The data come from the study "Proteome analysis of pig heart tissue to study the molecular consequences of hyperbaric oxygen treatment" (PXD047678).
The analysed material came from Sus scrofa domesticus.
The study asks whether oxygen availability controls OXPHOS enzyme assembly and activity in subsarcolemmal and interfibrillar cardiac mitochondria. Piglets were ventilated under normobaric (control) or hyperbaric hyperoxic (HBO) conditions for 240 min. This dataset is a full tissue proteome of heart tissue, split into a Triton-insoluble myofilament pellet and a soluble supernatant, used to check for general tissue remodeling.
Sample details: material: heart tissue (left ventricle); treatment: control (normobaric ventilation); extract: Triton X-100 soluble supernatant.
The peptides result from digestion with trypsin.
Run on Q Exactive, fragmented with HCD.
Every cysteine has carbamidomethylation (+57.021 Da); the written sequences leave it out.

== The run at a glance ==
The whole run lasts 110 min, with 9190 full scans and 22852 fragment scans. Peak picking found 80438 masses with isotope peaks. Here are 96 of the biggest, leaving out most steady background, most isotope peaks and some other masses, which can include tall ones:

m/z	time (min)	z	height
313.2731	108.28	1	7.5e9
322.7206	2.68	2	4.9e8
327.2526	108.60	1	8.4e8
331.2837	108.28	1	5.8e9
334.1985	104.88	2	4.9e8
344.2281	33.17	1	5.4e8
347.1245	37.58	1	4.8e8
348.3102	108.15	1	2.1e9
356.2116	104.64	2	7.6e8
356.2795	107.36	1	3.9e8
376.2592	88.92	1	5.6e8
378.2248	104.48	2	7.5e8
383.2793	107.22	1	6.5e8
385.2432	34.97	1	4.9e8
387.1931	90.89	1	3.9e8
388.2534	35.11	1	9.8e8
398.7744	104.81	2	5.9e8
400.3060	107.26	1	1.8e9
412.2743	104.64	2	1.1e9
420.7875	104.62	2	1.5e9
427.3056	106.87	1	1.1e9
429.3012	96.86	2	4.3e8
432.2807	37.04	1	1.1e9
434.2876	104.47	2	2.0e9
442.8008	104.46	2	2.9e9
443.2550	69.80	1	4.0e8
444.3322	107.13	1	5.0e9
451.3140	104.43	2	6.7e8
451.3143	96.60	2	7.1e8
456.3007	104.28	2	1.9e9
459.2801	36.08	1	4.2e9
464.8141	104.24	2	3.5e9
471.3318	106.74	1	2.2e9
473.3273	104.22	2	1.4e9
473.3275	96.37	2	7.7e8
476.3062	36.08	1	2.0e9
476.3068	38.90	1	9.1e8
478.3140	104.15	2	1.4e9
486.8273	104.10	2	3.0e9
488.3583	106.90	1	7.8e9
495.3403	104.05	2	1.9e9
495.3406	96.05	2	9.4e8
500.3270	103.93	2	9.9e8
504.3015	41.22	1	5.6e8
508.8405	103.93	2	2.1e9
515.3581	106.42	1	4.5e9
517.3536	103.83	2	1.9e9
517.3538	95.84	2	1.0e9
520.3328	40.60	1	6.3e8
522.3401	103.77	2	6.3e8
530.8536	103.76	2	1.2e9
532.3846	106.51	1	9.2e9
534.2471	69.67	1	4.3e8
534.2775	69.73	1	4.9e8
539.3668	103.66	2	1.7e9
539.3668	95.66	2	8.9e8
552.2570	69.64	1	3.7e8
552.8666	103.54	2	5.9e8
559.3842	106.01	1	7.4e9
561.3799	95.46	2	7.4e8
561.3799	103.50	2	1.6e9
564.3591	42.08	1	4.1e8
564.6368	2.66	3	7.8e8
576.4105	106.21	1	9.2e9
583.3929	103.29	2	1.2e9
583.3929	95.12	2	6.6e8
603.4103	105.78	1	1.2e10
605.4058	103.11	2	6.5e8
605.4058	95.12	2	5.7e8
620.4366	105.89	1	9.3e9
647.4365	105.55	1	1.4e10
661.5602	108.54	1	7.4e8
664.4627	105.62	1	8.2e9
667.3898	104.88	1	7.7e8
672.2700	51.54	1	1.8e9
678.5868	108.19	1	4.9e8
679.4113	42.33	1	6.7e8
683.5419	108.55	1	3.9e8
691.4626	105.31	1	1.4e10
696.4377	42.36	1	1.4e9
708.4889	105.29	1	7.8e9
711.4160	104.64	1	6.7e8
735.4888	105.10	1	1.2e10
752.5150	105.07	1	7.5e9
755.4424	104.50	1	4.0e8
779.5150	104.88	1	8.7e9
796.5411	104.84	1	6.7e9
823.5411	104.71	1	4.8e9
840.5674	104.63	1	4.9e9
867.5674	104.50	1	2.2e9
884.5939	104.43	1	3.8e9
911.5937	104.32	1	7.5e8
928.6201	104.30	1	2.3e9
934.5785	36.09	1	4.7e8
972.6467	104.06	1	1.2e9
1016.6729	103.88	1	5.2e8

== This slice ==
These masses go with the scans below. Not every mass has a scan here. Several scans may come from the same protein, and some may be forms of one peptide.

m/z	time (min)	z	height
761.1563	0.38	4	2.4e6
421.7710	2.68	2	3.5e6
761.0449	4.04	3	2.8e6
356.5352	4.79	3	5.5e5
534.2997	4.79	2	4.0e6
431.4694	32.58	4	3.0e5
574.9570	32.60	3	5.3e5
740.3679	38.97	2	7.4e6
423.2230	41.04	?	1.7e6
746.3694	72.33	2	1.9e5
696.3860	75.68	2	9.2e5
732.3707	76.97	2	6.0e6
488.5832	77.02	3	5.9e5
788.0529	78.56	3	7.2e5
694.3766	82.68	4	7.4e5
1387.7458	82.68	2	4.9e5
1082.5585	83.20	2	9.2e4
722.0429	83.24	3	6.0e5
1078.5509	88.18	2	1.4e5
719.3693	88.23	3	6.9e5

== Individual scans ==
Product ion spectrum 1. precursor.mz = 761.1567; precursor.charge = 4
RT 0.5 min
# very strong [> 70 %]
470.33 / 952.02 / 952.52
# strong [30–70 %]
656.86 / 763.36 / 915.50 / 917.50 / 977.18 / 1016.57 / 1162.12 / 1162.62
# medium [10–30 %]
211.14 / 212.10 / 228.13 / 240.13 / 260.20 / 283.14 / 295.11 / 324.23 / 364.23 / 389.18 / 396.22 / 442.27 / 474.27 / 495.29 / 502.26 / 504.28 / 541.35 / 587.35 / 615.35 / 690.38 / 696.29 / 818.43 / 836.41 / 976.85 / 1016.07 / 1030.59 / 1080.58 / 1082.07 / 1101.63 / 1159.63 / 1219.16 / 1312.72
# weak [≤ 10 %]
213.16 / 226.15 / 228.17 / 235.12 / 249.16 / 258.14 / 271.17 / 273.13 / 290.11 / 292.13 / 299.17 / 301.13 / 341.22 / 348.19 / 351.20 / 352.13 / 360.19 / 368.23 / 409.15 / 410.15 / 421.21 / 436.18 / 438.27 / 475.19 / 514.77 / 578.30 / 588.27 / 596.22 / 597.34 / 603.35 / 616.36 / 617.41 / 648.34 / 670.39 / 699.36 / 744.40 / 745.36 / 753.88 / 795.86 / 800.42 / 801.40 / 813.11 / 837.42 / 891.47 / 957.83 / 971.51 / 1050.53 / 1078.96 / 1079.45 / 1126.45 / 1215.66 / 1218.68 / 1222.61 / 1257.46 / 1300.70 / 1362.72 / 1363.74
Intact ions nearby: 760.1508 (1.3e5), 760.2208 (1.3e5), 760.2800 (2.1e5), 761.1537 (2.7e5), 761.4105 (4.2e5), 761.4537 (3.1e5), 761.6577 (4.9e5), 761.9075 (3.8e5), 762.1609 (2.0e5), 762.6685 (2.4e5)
Shortlist:
  IGGAGSYIYEKPSAERPQVTGPIEVPVAR: 90%
From: Cysteine-rich protein 2 (A0A8D1VD57)
Fragment matches:
228.13	b3
271.17	y5 2+
299.17	b4
442.27	y4
541.35	y5
588.27	b7-H2O
670.39	y6
952.02	y18 2+
952.52	y18 2+ iso1
957.83	y27 3+
976.85	y28 3+
1016.07	y19 2+
1016.57	y19 2+ iso1
1080.58	y20 2+
1162.12	y21 2+
1162.62	y21 2+ iso1
1218.68	y22 2+

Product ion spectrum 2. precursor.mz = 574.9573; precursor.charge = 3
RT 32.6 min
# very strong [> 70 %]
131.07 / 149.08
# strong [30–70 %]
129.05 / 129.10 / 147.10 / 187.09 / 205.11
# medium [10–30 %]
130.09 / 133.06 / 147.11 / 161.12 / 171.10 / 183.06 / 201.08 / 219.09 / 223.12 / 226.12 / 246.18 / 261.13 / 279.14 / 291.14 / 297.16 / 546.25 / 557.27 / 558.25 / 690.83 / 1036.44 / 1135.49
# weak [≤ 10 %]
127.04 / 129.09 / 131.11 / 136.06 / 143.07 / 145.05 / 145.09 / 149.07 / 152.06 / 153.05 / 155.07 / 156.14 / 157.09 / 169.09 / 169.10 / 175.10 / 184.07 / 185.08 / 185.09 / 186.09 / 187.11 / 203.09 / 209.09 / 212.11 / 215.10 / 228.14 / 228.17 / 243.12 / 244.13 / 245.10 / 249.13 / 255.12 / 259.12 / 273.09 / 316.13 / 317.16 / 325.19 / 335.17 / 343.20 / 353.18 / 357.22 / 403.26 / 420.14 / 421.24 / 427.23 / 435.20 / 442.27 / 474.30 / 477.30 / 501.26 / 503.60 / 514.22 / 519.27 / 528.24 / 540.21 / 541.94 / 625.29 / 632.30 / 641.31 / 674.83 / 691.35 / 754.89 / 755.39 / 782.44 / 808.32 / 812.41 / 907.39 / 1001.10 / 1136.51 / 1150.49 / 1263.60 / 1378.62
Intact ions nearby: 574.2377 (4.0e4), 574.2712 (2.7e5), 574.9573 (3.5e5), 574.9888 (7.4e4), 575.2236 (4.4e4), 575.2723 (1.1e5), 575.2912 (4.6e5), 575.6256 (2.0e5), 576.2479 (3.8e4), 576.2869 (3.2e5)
Shortlist:
  VDKVDEERYDVEVK: 90%
From: Troponin I, cardiac muscle (A0A8D0ZJE9)
Fragment matches:
129.10	y1-H2O
130.09	y1-NH3
147.11	y1
187.11	a2
215.10	b2
228.17	y2-H2O
246.18	y2
325.19	b3-H2O
343.20	b3
357.22	y3-H2O
442.27	b4
474.30	y4
503.60	y12 3+
519.27	y8 2+
541.94	y13 3+
625.29	b10 2+
632.30	y10-H2O 2+
641.31	y10 2+
674.83	b11 2+
690.83	y11 2+
754.89	y12 2+
755.39	y12 2+ iso1
812.41	y13 2+
1263.60	y10-H2O

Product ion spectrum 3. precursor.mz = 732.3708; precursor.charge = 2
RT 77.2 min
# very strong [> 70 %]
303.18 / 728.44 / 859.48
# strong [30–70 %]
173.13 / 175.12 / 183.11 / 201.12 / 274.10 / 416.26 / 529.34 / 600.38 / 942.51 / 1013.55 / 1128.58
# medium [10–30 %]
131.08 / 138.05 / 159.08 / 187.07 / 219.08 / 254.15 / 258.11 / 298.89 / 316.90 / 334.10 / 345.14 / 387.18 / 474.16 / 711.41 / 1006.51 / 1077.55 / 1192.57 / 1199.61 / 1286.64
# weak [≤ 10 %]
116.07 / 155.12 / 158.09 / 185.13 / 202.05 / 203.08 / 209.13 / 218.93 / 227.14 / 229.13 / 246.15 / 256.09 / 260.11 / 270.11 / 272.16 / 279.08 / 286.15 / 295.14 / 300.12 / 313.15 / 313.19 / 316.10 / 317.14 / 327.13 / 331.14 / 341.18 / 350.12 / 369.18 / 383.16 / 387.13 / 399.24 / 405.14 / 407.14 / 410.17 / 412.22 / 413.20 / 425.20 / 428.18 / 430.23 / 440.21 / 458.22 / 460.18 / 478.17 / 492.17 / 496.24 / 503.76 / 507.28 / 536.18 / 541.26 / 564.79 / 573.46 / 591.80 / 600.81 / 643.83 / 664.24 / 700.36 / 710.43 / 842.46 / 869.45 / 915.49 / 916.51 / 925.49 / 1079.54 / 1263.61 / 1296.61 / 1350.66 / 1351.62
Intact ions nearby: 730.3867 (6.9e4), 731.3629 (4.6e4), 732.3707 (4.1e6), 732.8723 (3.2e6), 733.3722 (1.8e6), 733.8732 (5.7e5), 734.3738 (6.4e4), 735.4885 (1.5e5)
Shortlist:
  ISADAM[Oxidation]MQALLGAR: 99%
From: Troponin I, cardiac muscle (A0A8D0ZJE9)
Fragment matches:
131.08	int SA-CO
158.09	y1-NH3
159.08	int SA
173.13	a2
175.12	y1
183.11	b2-H2O
185.13	int AL
187.07	int AD
201.12	b2
219.08	int AM[Oxidation]
229.13	y2-NH3
246.15	y2
254.15	b3-H2O
256.09	int SAD-H2O
258.11	int ADA
260.11	int MQ
272.16	b3
274.10	int SAD
279.08	int M[Oxidation]M
286.15	y3-NH3
303.18	y3
313.19	int QAL
331.14	int MQA
334.10	int DAM[Oxidation]
345.14	int SADA
350.12	int AM[Oxidation]M
369.18	b4-H2O
387.18	b4
399.24	y4-NH3
405.14	int ADAM[Oxidation]
407.14	int M[Oxidation]MQ
416.26	y4
430.23	a5
440.21	b5-H2O
458.22	b5
478.17	int AM[Oxidation]MQ
503.76	y9 2+
529.34	y5
541.26	b6-CH4SO
600.38	y6
711.41	y7-NH3
728.44	y7
842.46	y8-NH3
859.48	y8
942.51	y9-CH4SO
1006.51	y9
1013.55	y10-CH4SO
1077.55	y10
1128.58	y11-CH4SO
1192.57	y11
1199.61	y12-CH4SO
1263.61	y12
1286.64	y13-CH4SO

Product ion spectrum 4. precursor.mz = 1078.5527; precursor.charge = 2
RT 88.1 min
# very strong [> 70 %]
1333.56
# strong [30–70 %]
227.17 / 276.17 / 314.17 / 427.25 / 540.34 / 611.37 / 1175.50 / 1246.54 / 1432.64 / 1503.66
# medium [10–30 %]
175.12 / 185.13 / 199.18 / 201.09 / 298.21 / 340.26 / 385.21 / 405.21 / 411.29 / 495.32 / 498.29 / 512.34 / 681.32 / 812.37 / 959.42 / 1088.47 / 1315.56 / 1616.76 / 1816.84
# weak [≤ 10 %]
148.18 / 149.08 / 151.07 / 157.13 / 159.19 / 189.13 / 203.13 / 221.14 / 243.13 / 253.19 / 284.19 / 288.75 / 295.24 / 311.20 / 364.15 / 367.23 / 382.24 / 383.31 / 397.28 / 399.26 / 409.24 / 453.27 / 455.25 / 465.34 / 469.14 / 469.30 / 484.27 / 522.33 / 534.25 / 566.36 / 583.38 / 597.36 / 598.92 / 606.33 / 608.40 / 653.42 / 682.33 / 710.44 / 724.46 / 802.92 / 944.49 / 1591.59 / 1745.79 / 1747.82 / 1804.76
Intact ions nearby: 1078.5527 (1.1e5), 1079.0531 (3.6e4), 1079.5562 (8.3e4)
Shortlist:
  LLIAELAVSASEFMFEETR: 99%
From: Long-chain specific acyl-CoA dehydrogenase, mitochondrial (ACADL, P79274)
Fragment matches:
157.13	int IA-CO
175.12	y1
185.13	int IA
199.18	a2
201.09	int AE
227.17	b2
243.13	int EL
276.17	y2
298.21	int LIA
314.17	int IAE
340.26	b3
364.15	int SEF
385.21	int AELA
405.21	y3
411.29	b4
427.25	int LIAE
512.34	a5
522.33	b5-H2O
534.25	y4
540.34	b5
653.42	b6
681.32	y5
724.46	b7
812.37	y6
959.42	y7
1088.47	y8
1175.50	y9
1246.54	y10
1315.56	y11-H2O
1333.56	y11
1432.64	y12
1503.66	y13
1616.76	y14
1745.79	y15
1816.84	y16

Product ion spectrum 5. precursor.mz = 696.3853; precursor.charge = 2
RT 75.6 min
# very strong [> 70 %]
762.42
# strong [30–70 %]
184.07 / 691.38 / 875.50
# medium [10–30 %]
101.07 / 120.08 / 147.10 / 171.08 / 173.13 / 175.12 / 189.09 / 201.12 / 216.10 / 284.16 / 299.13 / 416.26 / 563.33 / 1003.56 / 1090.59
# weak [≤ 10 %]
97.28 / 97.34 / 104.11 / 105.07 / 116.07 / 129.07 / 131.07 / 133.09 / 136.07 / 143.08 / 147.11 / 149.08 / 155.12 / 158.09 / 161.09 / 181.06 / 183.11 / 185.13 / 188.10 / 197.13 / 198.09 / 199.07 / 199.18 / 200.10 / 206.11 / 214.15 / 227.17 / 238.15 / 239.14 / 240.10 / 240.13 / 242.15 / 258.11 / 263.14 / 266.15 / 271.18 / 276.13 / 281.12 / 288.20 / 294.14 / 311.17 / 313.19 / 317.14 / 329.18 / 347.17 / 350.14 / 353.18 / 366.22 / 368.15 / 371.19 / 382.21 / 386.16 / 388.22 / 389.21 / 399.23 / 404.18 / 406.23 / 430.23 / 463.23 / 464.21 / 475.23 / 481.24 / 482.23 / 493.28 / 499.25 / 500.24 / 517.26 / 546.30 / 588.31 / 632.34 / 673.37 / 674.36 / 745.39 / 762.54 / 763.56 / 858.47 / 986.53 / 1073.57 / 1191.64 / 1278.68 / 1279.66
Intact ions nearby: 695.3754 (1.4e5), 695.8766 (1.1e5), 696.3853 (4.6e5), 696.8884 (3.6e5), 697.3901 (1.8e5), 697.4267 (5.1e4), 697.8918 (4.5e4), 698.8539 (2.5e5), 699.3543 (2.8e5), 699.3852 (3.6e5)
Shortlist:
  LSTSQIAQFQIR: 99%
From: Carnitine O-palmitoyltransferase 1, muscle isoform (CPT1B, Q8HY46)
Fragment matches:
101.07	imm Q
120.08	imm F
158.09	y1-NH3
161.09	int ST-CO
171.08	int ST-H2O
173.13	a2
175.12	y1
183.11	b2-H2O
185.13	int IA
188.10	int SQ-CO
189.09	int ST
198.09	int SQ-H2O
200.10	int AQ
201.12	b2
214.15	int QI-CO
216.10	int SQ
242.15	int QI
271.18	y2-NH3
276.13	int QF
284.16	b3-H2O
288.20	y2
299.13	int TSQ-H2O
311.17	int SQI-H2O
313.19	int QIA
317.14	int TSQ
329.18	int SQI
347.17	int AQF
371.19	b4-H2O
399.23	y3-NH3
404.18	int STSQ
416.26	y3
430.23	int TSQI
475.23	int AQFQ
499.25	b5-H2O
517.26	b5
546.30	y4-NH3
563.33	y4
674.36	y5-NH3
691.38	y5
745.39	y6-NH3
762.42	y6
875.50	y7
986.53	y8-NH3
1003.56	y8
1073.57	y9-NH3
1090.59	y9
1191.64	y10
1278.68	y11

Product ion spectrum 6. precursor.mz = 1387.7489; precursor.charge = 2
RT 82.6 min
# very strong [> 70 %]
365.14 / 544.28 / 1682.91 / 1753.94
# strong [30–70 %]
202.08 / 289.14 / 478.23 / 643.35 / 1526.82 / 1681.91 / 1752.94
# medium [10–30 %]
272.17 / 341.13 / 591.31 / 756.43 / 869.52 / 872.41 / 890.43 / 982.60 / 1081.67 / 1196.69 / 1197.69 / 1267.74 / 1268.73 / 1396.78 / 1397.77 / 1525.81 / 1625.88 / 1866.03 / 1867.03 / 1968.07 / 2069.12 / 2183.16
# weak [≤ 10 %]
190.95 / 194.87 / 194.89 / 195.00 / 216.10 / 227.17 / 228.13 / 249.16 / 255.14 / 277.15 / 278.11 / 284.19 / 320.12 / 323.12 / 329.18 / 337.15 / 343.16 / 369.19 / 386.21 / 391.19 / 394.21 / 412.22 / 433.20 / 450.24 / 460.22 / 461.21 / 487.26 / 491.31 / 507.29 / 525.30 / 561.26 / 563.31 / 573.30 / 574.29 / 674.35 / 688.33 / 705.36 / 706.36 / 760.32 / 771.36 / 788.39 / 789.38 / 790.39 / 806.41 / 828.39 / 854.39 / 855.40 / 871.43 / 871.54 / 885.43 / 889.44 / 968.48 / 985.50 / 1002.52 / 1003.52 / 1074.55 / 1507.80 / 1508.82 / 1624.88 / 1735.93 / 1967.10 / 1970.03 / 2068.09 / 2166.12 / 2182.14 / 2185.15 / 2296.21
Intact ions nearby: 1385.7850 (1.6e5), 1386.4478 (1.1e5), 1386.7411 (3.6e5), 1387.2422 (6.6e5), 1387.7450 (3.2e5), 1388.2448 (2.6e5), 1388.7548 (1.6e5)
Shortlist:
  SNYLLNTTIAGVEEADVILLVGTNPR with an M+2 precursor: 99%
From: NADH-ubiquinone oxidoreductase 75 kDa subunit, mitochondrial (NDUFS1, A0A8D1AAL8)
Fragment matches:
202.08	b2
216.10	int NT
227.17	int LL
228.13	int LN
249.16	int YL-CO
255.14	y2-NH3
272.17	y2
277.15	int YL
278.11	int NY
329.18	int LNT
337.15	a3
365.14	b3
369.19	y3-NH3
386.21	y3
391.19	int NYL
450.24	a4
460.22	b4-H2O
461.21	b4-NH3
478.23	b4
487.26	y4
544.28	y5
563.31	a5
573.30	b5-H2O
591.31	b5
643.35	y6
688.33	b6-NH3
705.36	b6
706.36	b6 iso1
756.43	y7
788.39	b7-H2O
806.41	b7
869.52	y8
889.44	b8-H2O
890.43	b8-NH3
982.60	y9
1002.52	b9-H2O
1074.55	b10-NH3
1081.67	y10
1196.69	y11
1197.69	y11 iso1
1267.74	y12
1268.73	y12 iso1
1396.78	y13
1507.80	y14-H2O
1525.81	y14
1526.82	y14 iso1
1624.88	y15
1625.88	y15 iso1
1681.91	y16
1682.91	y16 iso1
1735.93	y17-NH3
1752.94	y17
1753.94	y17 iso1
1866.03	y18
1867.03	y18 iso1

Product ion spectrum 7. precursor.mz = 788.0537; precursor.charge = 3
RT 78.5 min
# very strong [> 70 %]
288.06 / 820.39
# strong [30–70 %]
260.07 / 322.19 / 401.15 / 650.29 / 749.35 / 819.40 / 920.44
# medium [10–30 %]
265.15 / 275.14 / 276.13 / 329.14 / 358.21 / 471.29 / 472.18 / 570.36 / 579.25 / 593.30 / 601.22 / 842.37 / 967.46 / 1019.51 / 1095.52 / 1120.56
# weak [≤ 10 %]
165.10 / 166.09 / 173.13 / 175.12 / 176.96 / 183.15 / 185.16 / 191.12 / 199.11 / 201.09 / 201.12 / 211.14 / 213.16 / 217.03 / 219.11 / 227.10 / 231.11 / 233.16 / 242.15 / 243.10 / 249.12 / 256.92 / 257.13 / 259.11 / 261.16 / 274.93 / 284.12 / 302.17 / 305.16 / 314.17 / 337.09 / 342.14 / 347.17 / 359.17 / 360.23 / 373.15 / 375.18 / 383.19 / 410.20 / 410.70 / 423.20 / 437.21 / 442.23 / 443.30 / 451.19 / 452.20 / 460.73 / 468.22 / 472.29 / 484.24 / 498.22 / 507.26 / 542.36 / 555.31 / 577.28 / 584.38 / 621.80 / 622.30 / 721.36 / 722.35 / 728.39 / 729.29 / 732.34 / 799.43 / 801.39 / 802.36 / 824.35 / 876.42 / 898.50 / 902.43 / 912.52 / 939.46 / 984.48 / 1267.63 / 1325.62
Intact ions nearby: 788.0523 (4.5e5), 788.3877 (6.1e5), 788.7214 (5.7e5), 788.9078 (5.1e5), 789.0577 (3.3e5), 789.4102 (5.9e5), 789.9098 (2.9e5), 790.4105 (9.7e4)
Shortlist:
  [Acetyl]-AEAHQAVAFQFTVTPEGVDFR: 99%
From: Carnitine O-palmitoyltransferase 1, muscle isoform (CPT1B, Q8HY46)
Fragment matches:
173.13	int TV-CO
175.12	y1
199.11	int TP
201.09	int EA
201.12	int TV
219.11	y3 2+
227.10	int PE
231.11	int FT-H2O
242.15	int AVA
243.10	b2
249.12	int FT
276.13	int FQ
284.12	int PEG
302.17	int TVT
305.16	y2-NH3
322.19	y2
347.17	int AFQ
375.18	b7 2+
383.19	int PEGV
410.20	y7 2+
410.70	b8 2+
423.20	a4
437.21	y3
451.19	b4
460.73	y8 2+
484.24	b9 2+
498.22	int PEGVD
579.25	b5
593.30	y5
621.80	b11 2+
622.30	a6
650.29	b6
721.36	a7
722.35	y6
732.34	b7-NH3
749.35	b7
801.39	y7-H2O
802.36	y7-NH3
819.40	y7
820.39	b8
876.42	b16-H2O 2+
902.43	y8-H2O
920.44	y8
939.46	a9
967.46	b9
1019.51	y9
1095.52	b10
1120.56	y10
1267.63	y11
1325.62	b12-H2O

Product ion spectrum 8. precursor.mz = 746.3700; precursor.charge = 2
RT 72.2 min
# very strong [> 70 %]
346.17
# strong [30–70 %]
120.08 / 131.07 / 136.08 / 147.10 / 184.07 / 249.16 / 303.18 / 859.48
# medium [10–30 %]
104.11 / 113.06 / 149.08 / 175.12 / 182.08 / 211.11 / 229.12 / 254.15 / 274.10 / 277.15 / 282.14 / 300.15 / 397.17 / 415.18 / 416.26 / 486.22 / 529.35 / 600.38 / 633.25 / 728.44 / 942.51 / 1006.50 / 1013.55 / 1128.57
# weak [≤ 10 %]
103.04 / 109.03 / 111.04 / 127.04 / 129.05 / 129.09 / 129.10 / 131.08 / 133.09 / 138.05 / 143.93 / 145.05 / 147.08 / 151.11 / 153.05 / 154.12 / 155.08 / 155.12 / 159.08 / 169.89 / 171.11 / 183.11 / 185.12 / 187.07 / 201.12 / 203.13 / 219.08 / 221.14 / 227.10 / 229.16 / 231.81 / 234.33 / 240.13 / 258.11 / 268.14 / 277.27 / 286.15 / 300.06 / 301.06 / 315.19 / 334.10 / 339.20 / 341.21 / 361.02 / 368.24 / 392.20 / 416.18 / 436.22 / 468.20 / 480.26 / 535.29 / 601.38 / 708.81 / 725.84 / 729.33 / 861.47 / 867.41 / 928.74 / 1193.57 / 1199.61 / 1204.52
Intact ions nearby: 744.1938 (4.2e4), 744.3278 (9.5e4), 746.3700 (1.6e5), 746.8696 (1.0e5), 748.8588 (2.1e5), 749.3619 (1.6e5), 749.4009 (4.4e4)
Compared with scan 3, the neutral mass is about 28.00 Da heavier. Recurring here: that scan's y1, y3, y4, y5, y6, y7, y8 and y9. Shifted by that mass: that scan's b2 to 229.12, b3 to 300.15, b4 to 415.18, b5 to 486.22.
Shortlist:
  [Formyl]-ISADAM[Oxidation]MQALLGAR: 50%
  IS[Formyl]ADAM[Oxidation]MQALLGAR: 35%
Same sequence; the site is what is uncertain.
From: Troponin I, cardiac muscle (A0A8D0ZJE9)
Fragment matches for the first candidate:
175.12	y1
201.12	a2
211.11	b2-H2O
229.12	b2
258.11	int ADA
274.10	int SAD
282.14	b3-H2O
286.15	y3-NH3
300.15	b3
303.18	y3
334.10	int DAM[Oxidation]
397.17	b4-H2O
415.18	b4
416.26	y4
468.20	b5-H2O
486.22	b5
529.35	y5
600.38	y6
633.25	b6
728.44	y7
859.48	y8
942.51	y9-CH4SO
1006.50	y9
1013.55	y10-CH4SO
1199.61	y12-CH4SO

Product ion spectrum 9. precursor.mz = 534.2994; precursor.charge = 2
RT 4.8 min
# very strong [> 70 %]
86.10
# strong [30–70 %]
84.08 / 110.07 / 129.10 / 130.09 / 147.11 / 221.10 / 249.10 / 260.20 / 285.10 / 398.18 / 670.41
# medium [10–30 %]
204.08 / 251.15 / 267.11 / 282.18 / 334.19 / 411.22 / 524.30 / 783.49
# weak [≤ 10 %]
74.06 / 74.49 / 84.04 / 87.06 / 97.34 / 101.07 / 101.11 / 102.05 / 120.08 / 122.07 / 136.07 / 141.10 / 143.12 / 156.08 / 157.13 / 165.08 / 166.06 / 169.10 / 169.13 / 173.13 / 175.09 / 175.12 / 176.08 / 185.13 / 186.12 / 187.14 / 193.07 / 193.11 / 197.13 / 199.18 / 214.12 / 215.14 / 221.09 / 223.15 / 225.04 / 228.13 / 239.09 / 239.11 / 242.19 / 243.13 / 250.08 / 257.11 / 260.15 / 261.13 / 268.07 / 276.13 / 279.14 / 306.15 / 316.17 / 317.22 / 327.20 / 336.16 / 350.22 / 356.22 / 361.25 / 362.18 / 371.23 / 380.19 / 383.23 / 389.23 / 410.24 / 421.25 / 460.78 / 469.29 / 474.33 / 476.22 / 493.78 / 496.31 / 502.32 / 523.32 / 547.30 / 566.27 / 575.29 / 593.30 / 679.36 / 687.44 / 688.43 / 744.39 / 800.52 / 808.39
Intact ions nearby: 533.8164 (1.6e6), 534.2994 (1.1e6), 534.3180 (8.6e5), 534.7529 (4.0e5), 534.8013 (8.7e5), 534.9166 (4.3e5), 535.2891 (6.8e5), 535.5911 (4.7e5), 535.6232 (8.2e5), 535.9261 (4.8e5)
Shortlist:
  M[Oxidation]HLPALEIK: 99%
From: Dystrophin (DMD, Q5GN48)
Fragment matches:
84.04	imm E-H2O
84.08	imm K-NH3
86.10	imm L/I
101.11	imm K
102.05	imm E
110.07	imm H
129.10	y1-H2O
130.09	y1-NH3
141.10	int PA-CO
147.11	y1
157.13	int AL-CO
169.10	int PA
185.13	int AL
215.14	int LE-CO
221.10	b2-CH4SO
223.15	int HL-CO
239.11	b4-H2O 2+
242.19	y2-H2O
243.13	int LE
251.15	int HL
257.11	a2
260.20	y2
282.18	int LPA
285.10	b2
334.19	b3-CH4SO
356.22	int LEI
371.23	y3-H2O
389.23	y3
398.18	b3
411.22	int PALE
460.78	y8 2+
502.32	y4
524.30	int PALEI
566.27	b5
670.41	y6
679.36	b6
744.39	b7-CH4SO
783.49	y7
808.39	b7

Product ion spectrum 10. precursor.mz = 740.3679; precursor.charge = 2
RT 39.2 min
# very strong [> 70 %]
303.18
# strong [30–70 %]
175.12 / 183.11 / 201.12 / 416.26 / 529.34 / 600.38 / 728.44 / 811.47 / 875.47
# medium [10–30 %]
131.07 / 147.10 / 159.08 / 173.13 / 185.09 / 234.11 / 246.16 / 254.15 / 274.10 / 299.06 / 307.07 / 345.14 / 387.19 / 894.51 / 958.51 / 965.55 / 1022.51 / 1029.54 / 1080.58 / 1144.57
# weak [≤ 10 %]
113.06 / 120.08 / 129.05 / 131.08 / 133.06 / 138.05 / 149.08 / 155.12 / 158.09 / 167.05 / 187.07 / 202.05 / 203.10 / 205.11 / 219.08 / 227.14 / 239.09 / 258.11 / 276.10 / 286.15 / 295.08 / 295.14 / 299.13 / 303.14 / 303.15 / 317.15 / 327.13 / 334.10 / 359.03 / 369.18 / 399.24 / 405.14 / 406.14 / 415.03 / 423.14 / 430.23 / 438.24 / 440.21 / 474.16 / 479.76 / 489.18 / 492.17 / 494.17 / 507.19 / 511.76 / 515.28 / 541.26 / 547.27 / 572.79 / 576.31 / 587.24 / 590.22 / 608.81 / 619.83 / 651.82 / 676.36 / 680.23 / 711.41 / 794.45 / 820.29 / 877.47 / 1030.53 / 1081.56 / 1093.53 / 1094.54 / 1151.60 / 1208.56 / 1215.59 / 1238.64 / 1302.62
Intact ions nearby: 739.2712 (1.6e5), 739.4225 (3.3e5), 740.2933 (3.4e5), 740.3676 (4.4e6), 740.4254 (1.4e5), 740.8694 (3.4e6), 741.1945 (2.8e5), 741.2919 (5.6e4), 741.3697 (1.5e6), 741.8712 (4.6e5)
Against scan 3, this peptide measures about 15.99 Da heavier. The peaks in common include scan 3's b4, y1, y2, y3, y4, y5, y6 and y7. Shifted by that mass, divided by the ion's charge: that scan's y8 to 875.47, y9 to 1022.51, y9 2+ to 511.76, y11 to 1208.56.
Shortlist:
  ISADAM[Oxidation]M[Oxidation]QALLGAR: 99%
From: Troponin I, cardiac muscle (A0A8D0ZJE9)
Fragment matches:
131.08	int SA-CO
158.09	y1-NH3
159.08	int SA
173.13	a2
175.12	y1
183.11	b2-H2O
187.07	int AD
201.12	b2
219.08	int AM[Oxidation]
246.16	y2
254.15	b3-H2O
258.11	int ADA
274.10	int SAD
276.10	int M[Oxidation]Q
286.15	y3-NH3
295.08	int M[Oxidation]M[Oxidation]
303.18	y3
334.10	int DAM[Oxidation]
345.14	int SADA
369.18	b4-H2O
387.19	b4
399.24	y4-NH3
405.14	int ADAM[Oxidation]
416.26	y4
423.14	int M[Oxidation]M[Oxidation]Q
438.24	y8 2+
440.21	b5-H2O
479.76	y9-CH4SO 2+
494.17	int AM[Oxidation]M[Oxidation]Q
511.76	y9 2+
515.28	y10-CH4SO 2+
529.34	y5
541.26	b6-CH4SO
547.27	y10 2+
587.24	b6-H2O
600.38	y6
711.41	y7-NH3
728.44	y7
811.47	y8-CH4SO
875.47	y8
958.51	y9-CH4SO
1022.51	y9
1029.54	y10-CH4SO
1144.57	y11-CH4SO
1208.56	y11

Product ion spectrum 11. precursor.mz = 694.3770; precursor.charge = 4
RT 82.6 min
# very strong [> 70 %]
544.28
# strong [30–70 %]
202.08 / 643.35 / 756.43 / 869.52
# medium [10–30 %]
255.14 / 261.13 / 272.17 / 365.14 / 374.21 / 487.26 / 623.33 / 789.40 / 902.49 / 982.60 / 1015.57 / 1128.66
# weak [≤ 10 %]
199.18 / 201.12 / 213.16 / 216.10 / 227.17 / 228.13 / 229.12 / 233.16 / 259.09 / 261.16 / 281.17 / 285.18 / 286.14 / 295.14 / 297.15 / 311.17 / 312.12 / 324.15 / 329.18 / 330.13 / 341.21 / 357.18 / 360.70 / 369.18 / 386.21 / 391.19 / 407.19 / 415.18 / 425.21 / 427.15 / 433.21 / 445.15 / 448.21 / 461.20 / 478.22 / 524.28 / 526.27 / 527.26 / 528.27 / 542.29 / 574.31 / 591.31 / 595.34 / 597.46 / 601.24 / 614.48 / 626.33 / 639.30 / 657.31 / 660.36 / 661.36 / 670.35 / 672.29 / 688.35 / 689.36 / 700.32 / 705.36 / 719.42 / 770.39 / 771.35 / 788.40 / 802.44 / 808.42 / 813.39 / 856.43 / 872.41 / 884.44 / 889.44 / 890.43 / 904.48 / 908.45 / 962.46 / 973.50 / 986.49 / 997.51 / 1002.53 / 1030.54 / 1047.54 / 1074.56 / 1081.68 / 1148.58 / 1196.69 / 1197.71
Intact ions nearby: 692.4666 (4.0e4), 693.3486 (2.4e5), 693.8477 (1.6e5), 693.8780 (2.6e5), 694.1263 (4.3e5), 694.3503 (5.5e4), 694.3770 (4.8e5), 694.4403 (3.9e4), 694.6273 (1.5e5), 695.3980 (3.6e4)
Shortlist:
  SNYLLNTTIAGVEEADVILLVGTNPR with an M+2 precursor: 99%
From: NADH-ubiquinone oxidoreductase 75 kDa subunit, mitochondrial (NDUFS1, A0A8D1AAL8)
Fragment matches:
199.18	int LL-CO
201.12	int VE-CO
202.08	b2
213.16	int VI
216.10	int NT
227.17	int LL
228.13	int LN
229.12	int VE
255.14	y2-NH3
259.09	int EE
272.17	y2
286.14	int GVE
311.17	int LNT-H2O
312.12	int EEA-H2O
329.18	int LNT
330.13	int EEA
341.21	int LLN
357.18	int AGVE
365.14	b3
369.18	y3-NH3
386.21	y3
391.19	int NYL
415.18	int GVEE
445.15	int EEAD
461.20	b4-NH3
478.22	b4
487.26	y4
526.27	y5-H2O
544.28	y5
591.31	b5
626.33	y6-NH3
643.35	y6
705.36	b6
756.43	y7
788.40	b7-H2O
789.40	b7-H2O iso1
869.52	y8
889.44	b8-H2O
890.43	b8-NH3
982.60	y9
1081.68	y10
1148.58	b11
1196.69	y11

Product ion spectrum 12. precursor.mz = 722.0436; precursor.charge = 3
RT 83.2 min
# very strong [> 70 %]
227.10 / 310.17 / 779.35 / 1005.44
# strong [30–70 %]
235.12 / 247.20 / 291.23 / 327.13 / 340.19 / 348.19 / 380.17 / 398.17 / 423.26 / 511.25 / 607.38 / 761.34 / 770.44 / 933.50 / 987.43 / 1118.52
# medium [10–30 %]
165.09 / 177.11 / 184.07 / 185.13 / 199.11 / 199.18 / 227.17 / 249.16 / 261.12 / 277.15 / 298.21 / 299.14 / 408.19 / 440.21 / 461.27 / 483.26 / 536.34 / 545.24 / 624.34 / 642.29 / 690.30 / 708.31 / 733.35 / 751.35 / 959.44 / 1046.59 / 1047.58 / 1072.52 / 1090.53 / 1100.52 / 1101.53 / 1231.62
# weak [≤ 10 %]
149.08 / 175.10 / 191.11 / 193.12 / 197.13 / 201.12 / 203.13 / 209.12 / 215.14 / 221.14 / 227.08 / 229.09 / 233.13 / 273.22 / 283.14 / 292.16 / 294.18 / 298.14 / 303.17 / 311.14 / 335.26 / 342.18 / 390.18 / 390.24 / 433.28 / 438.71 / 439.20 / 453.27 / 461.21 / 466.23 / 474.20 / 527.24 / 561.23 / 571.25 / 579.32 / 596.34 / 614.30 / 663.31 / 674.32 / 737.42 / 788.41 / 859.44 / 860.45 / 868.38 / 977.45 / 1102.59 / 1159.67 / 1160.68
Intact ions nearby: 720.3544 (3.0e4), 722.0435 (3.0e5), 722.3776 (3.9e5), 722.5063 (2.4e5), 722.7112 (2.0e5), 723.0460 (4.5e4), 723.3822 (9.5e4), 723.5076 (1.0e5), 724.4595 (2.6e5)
Shortlist:
  HPYFYAPELLYYAIIYK: 99%
From: Albumin (ALB, P08835)
Fragment matches:
185.13	int AI
199.11	int PE-CO
199.18	int LL-CO
227.10	int PE
227.17	int LL
233.13	int PY-CO
235.12	b2
249.16	int LY-CO
261.12	int PY
277.15	int LY
283.14	int YF-CO
292.16	y2-H2O
298.14	int APE
298.21	int AII
299.14	int YY-CO
310.17	y2
311.14	int YF
327.13	int YY
340.19	int PEL
348.19	int YAI
380.17	b3-H2O
390.18	b6 2+
390.24	int LLY
398.17	int YYA
408.19	int PYF
423.26	y3
438.71	b7 2+
440.21	int LYY
453.27	int PELL
461.27	int YAII
474.20	int YFY
511.25	int LYYA
527.24	b4-H2O
536.34	y4
545.24	b4
571.25	int PYFY
607.38	y5
642.29	int PYFYA
690.30	b5-H2O
708.31	b5
751.35	a6
761.34	b6-H2O
770.44	y6
779.35	b6
933.50	y7
977.45	a8
987.43	b8-H2O
1005.44	b8
1046.59	y8
1090.53	a9
1100.52	b9-H2O
1101.53	b9-H2O iso1
1118.52	b9
1159.67	y9
1160.68	y9 iso1
1231.62	b10

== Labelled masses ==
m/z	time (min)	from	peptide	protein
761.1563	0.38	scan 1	IGGAGSYIYEKPSAERPQVTGPIEVPVAR	Cysteine-rich protein 2 (A0A8D1VD57)
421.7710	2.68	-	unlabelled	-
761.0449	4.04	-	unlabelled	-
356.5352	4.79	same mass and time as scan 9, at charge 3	M[Oxidation]HLPALEIK	DMD
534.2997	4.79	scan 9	M[Oxidation]HLPALEIK	DMD
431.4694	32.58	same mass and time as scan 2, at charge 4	VDKVDEERYDVEVK	Troponin I, cardiac muscle (A0A8D0ZJE9)
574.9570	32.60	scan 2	VDKVDEERYDVEVK	Troponin I, cardiac muscle (A0A8D0ZJE9)
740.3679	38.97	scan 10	ISADAM[Oxidation]M[Oxidation]QALLGAR	Troponin I, cardiac muscle (A0A8D0ZJE9)
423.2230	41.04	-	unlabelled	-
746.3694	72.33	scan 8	[Formyl]-ISADAM[Oxidation]MQALLGAR (site uncertain)	Troponin I, cardiac muscle (A0A8D0ZJE9)
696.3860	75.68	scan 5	LSTSQIAQFQIR	CPT1B
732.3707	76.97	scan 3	ISADAM[Oxidation]MQALLGAR	Troponin I, cardiac muscle (A0A8D0ZJE9)
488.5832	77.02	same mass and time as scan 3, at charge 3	ISADAM[Oxidation]MQALLGAR	Troponin I, cardiac muscle (A0A8D0ZJE9)
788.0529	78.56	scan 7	[Acetyl]-AEAHQAVAFQFTVTPEGVDFR	CPT1B
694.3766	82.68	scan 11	SNYLLNTTIAGVEEADVILLVGTNPR with an M+2 precursor	NDUFS1
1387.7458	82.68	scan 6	SNYLLNTTIAGVEEADVILLVGTNPR with an M+2 precursor	NDUFS1
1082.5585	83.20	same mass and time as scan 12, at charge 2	HPYFYAPELLYYAIIYK	ALB
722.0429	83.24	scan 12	HPYFYAPELLYYAIIYK	ALB
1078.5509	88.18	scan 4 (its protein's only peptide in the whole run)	LLIAELAVSASEFMFEETR	ACADL (rests on one peptide)
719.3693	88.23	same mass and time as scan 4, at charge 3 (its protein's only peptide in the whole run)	LLIAELAVSASEFMFEETR	ACADL (rests on one peptide)

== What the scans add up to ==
- Scans 2, 3, 8 and 10: 2 peptides of Troponin I, cardiac muscle (A0A8D0ZJE9). These scans cover residues 167-180 and 212-225 of its 273 residues.
- Scans 5 and 7: 2 peptides of Carnitine O-palmitoyltransferase 1, muscle isoform (CPT1B, Q8HY46). These scans cover residues 2-22 and 684-695 of its 772 residues.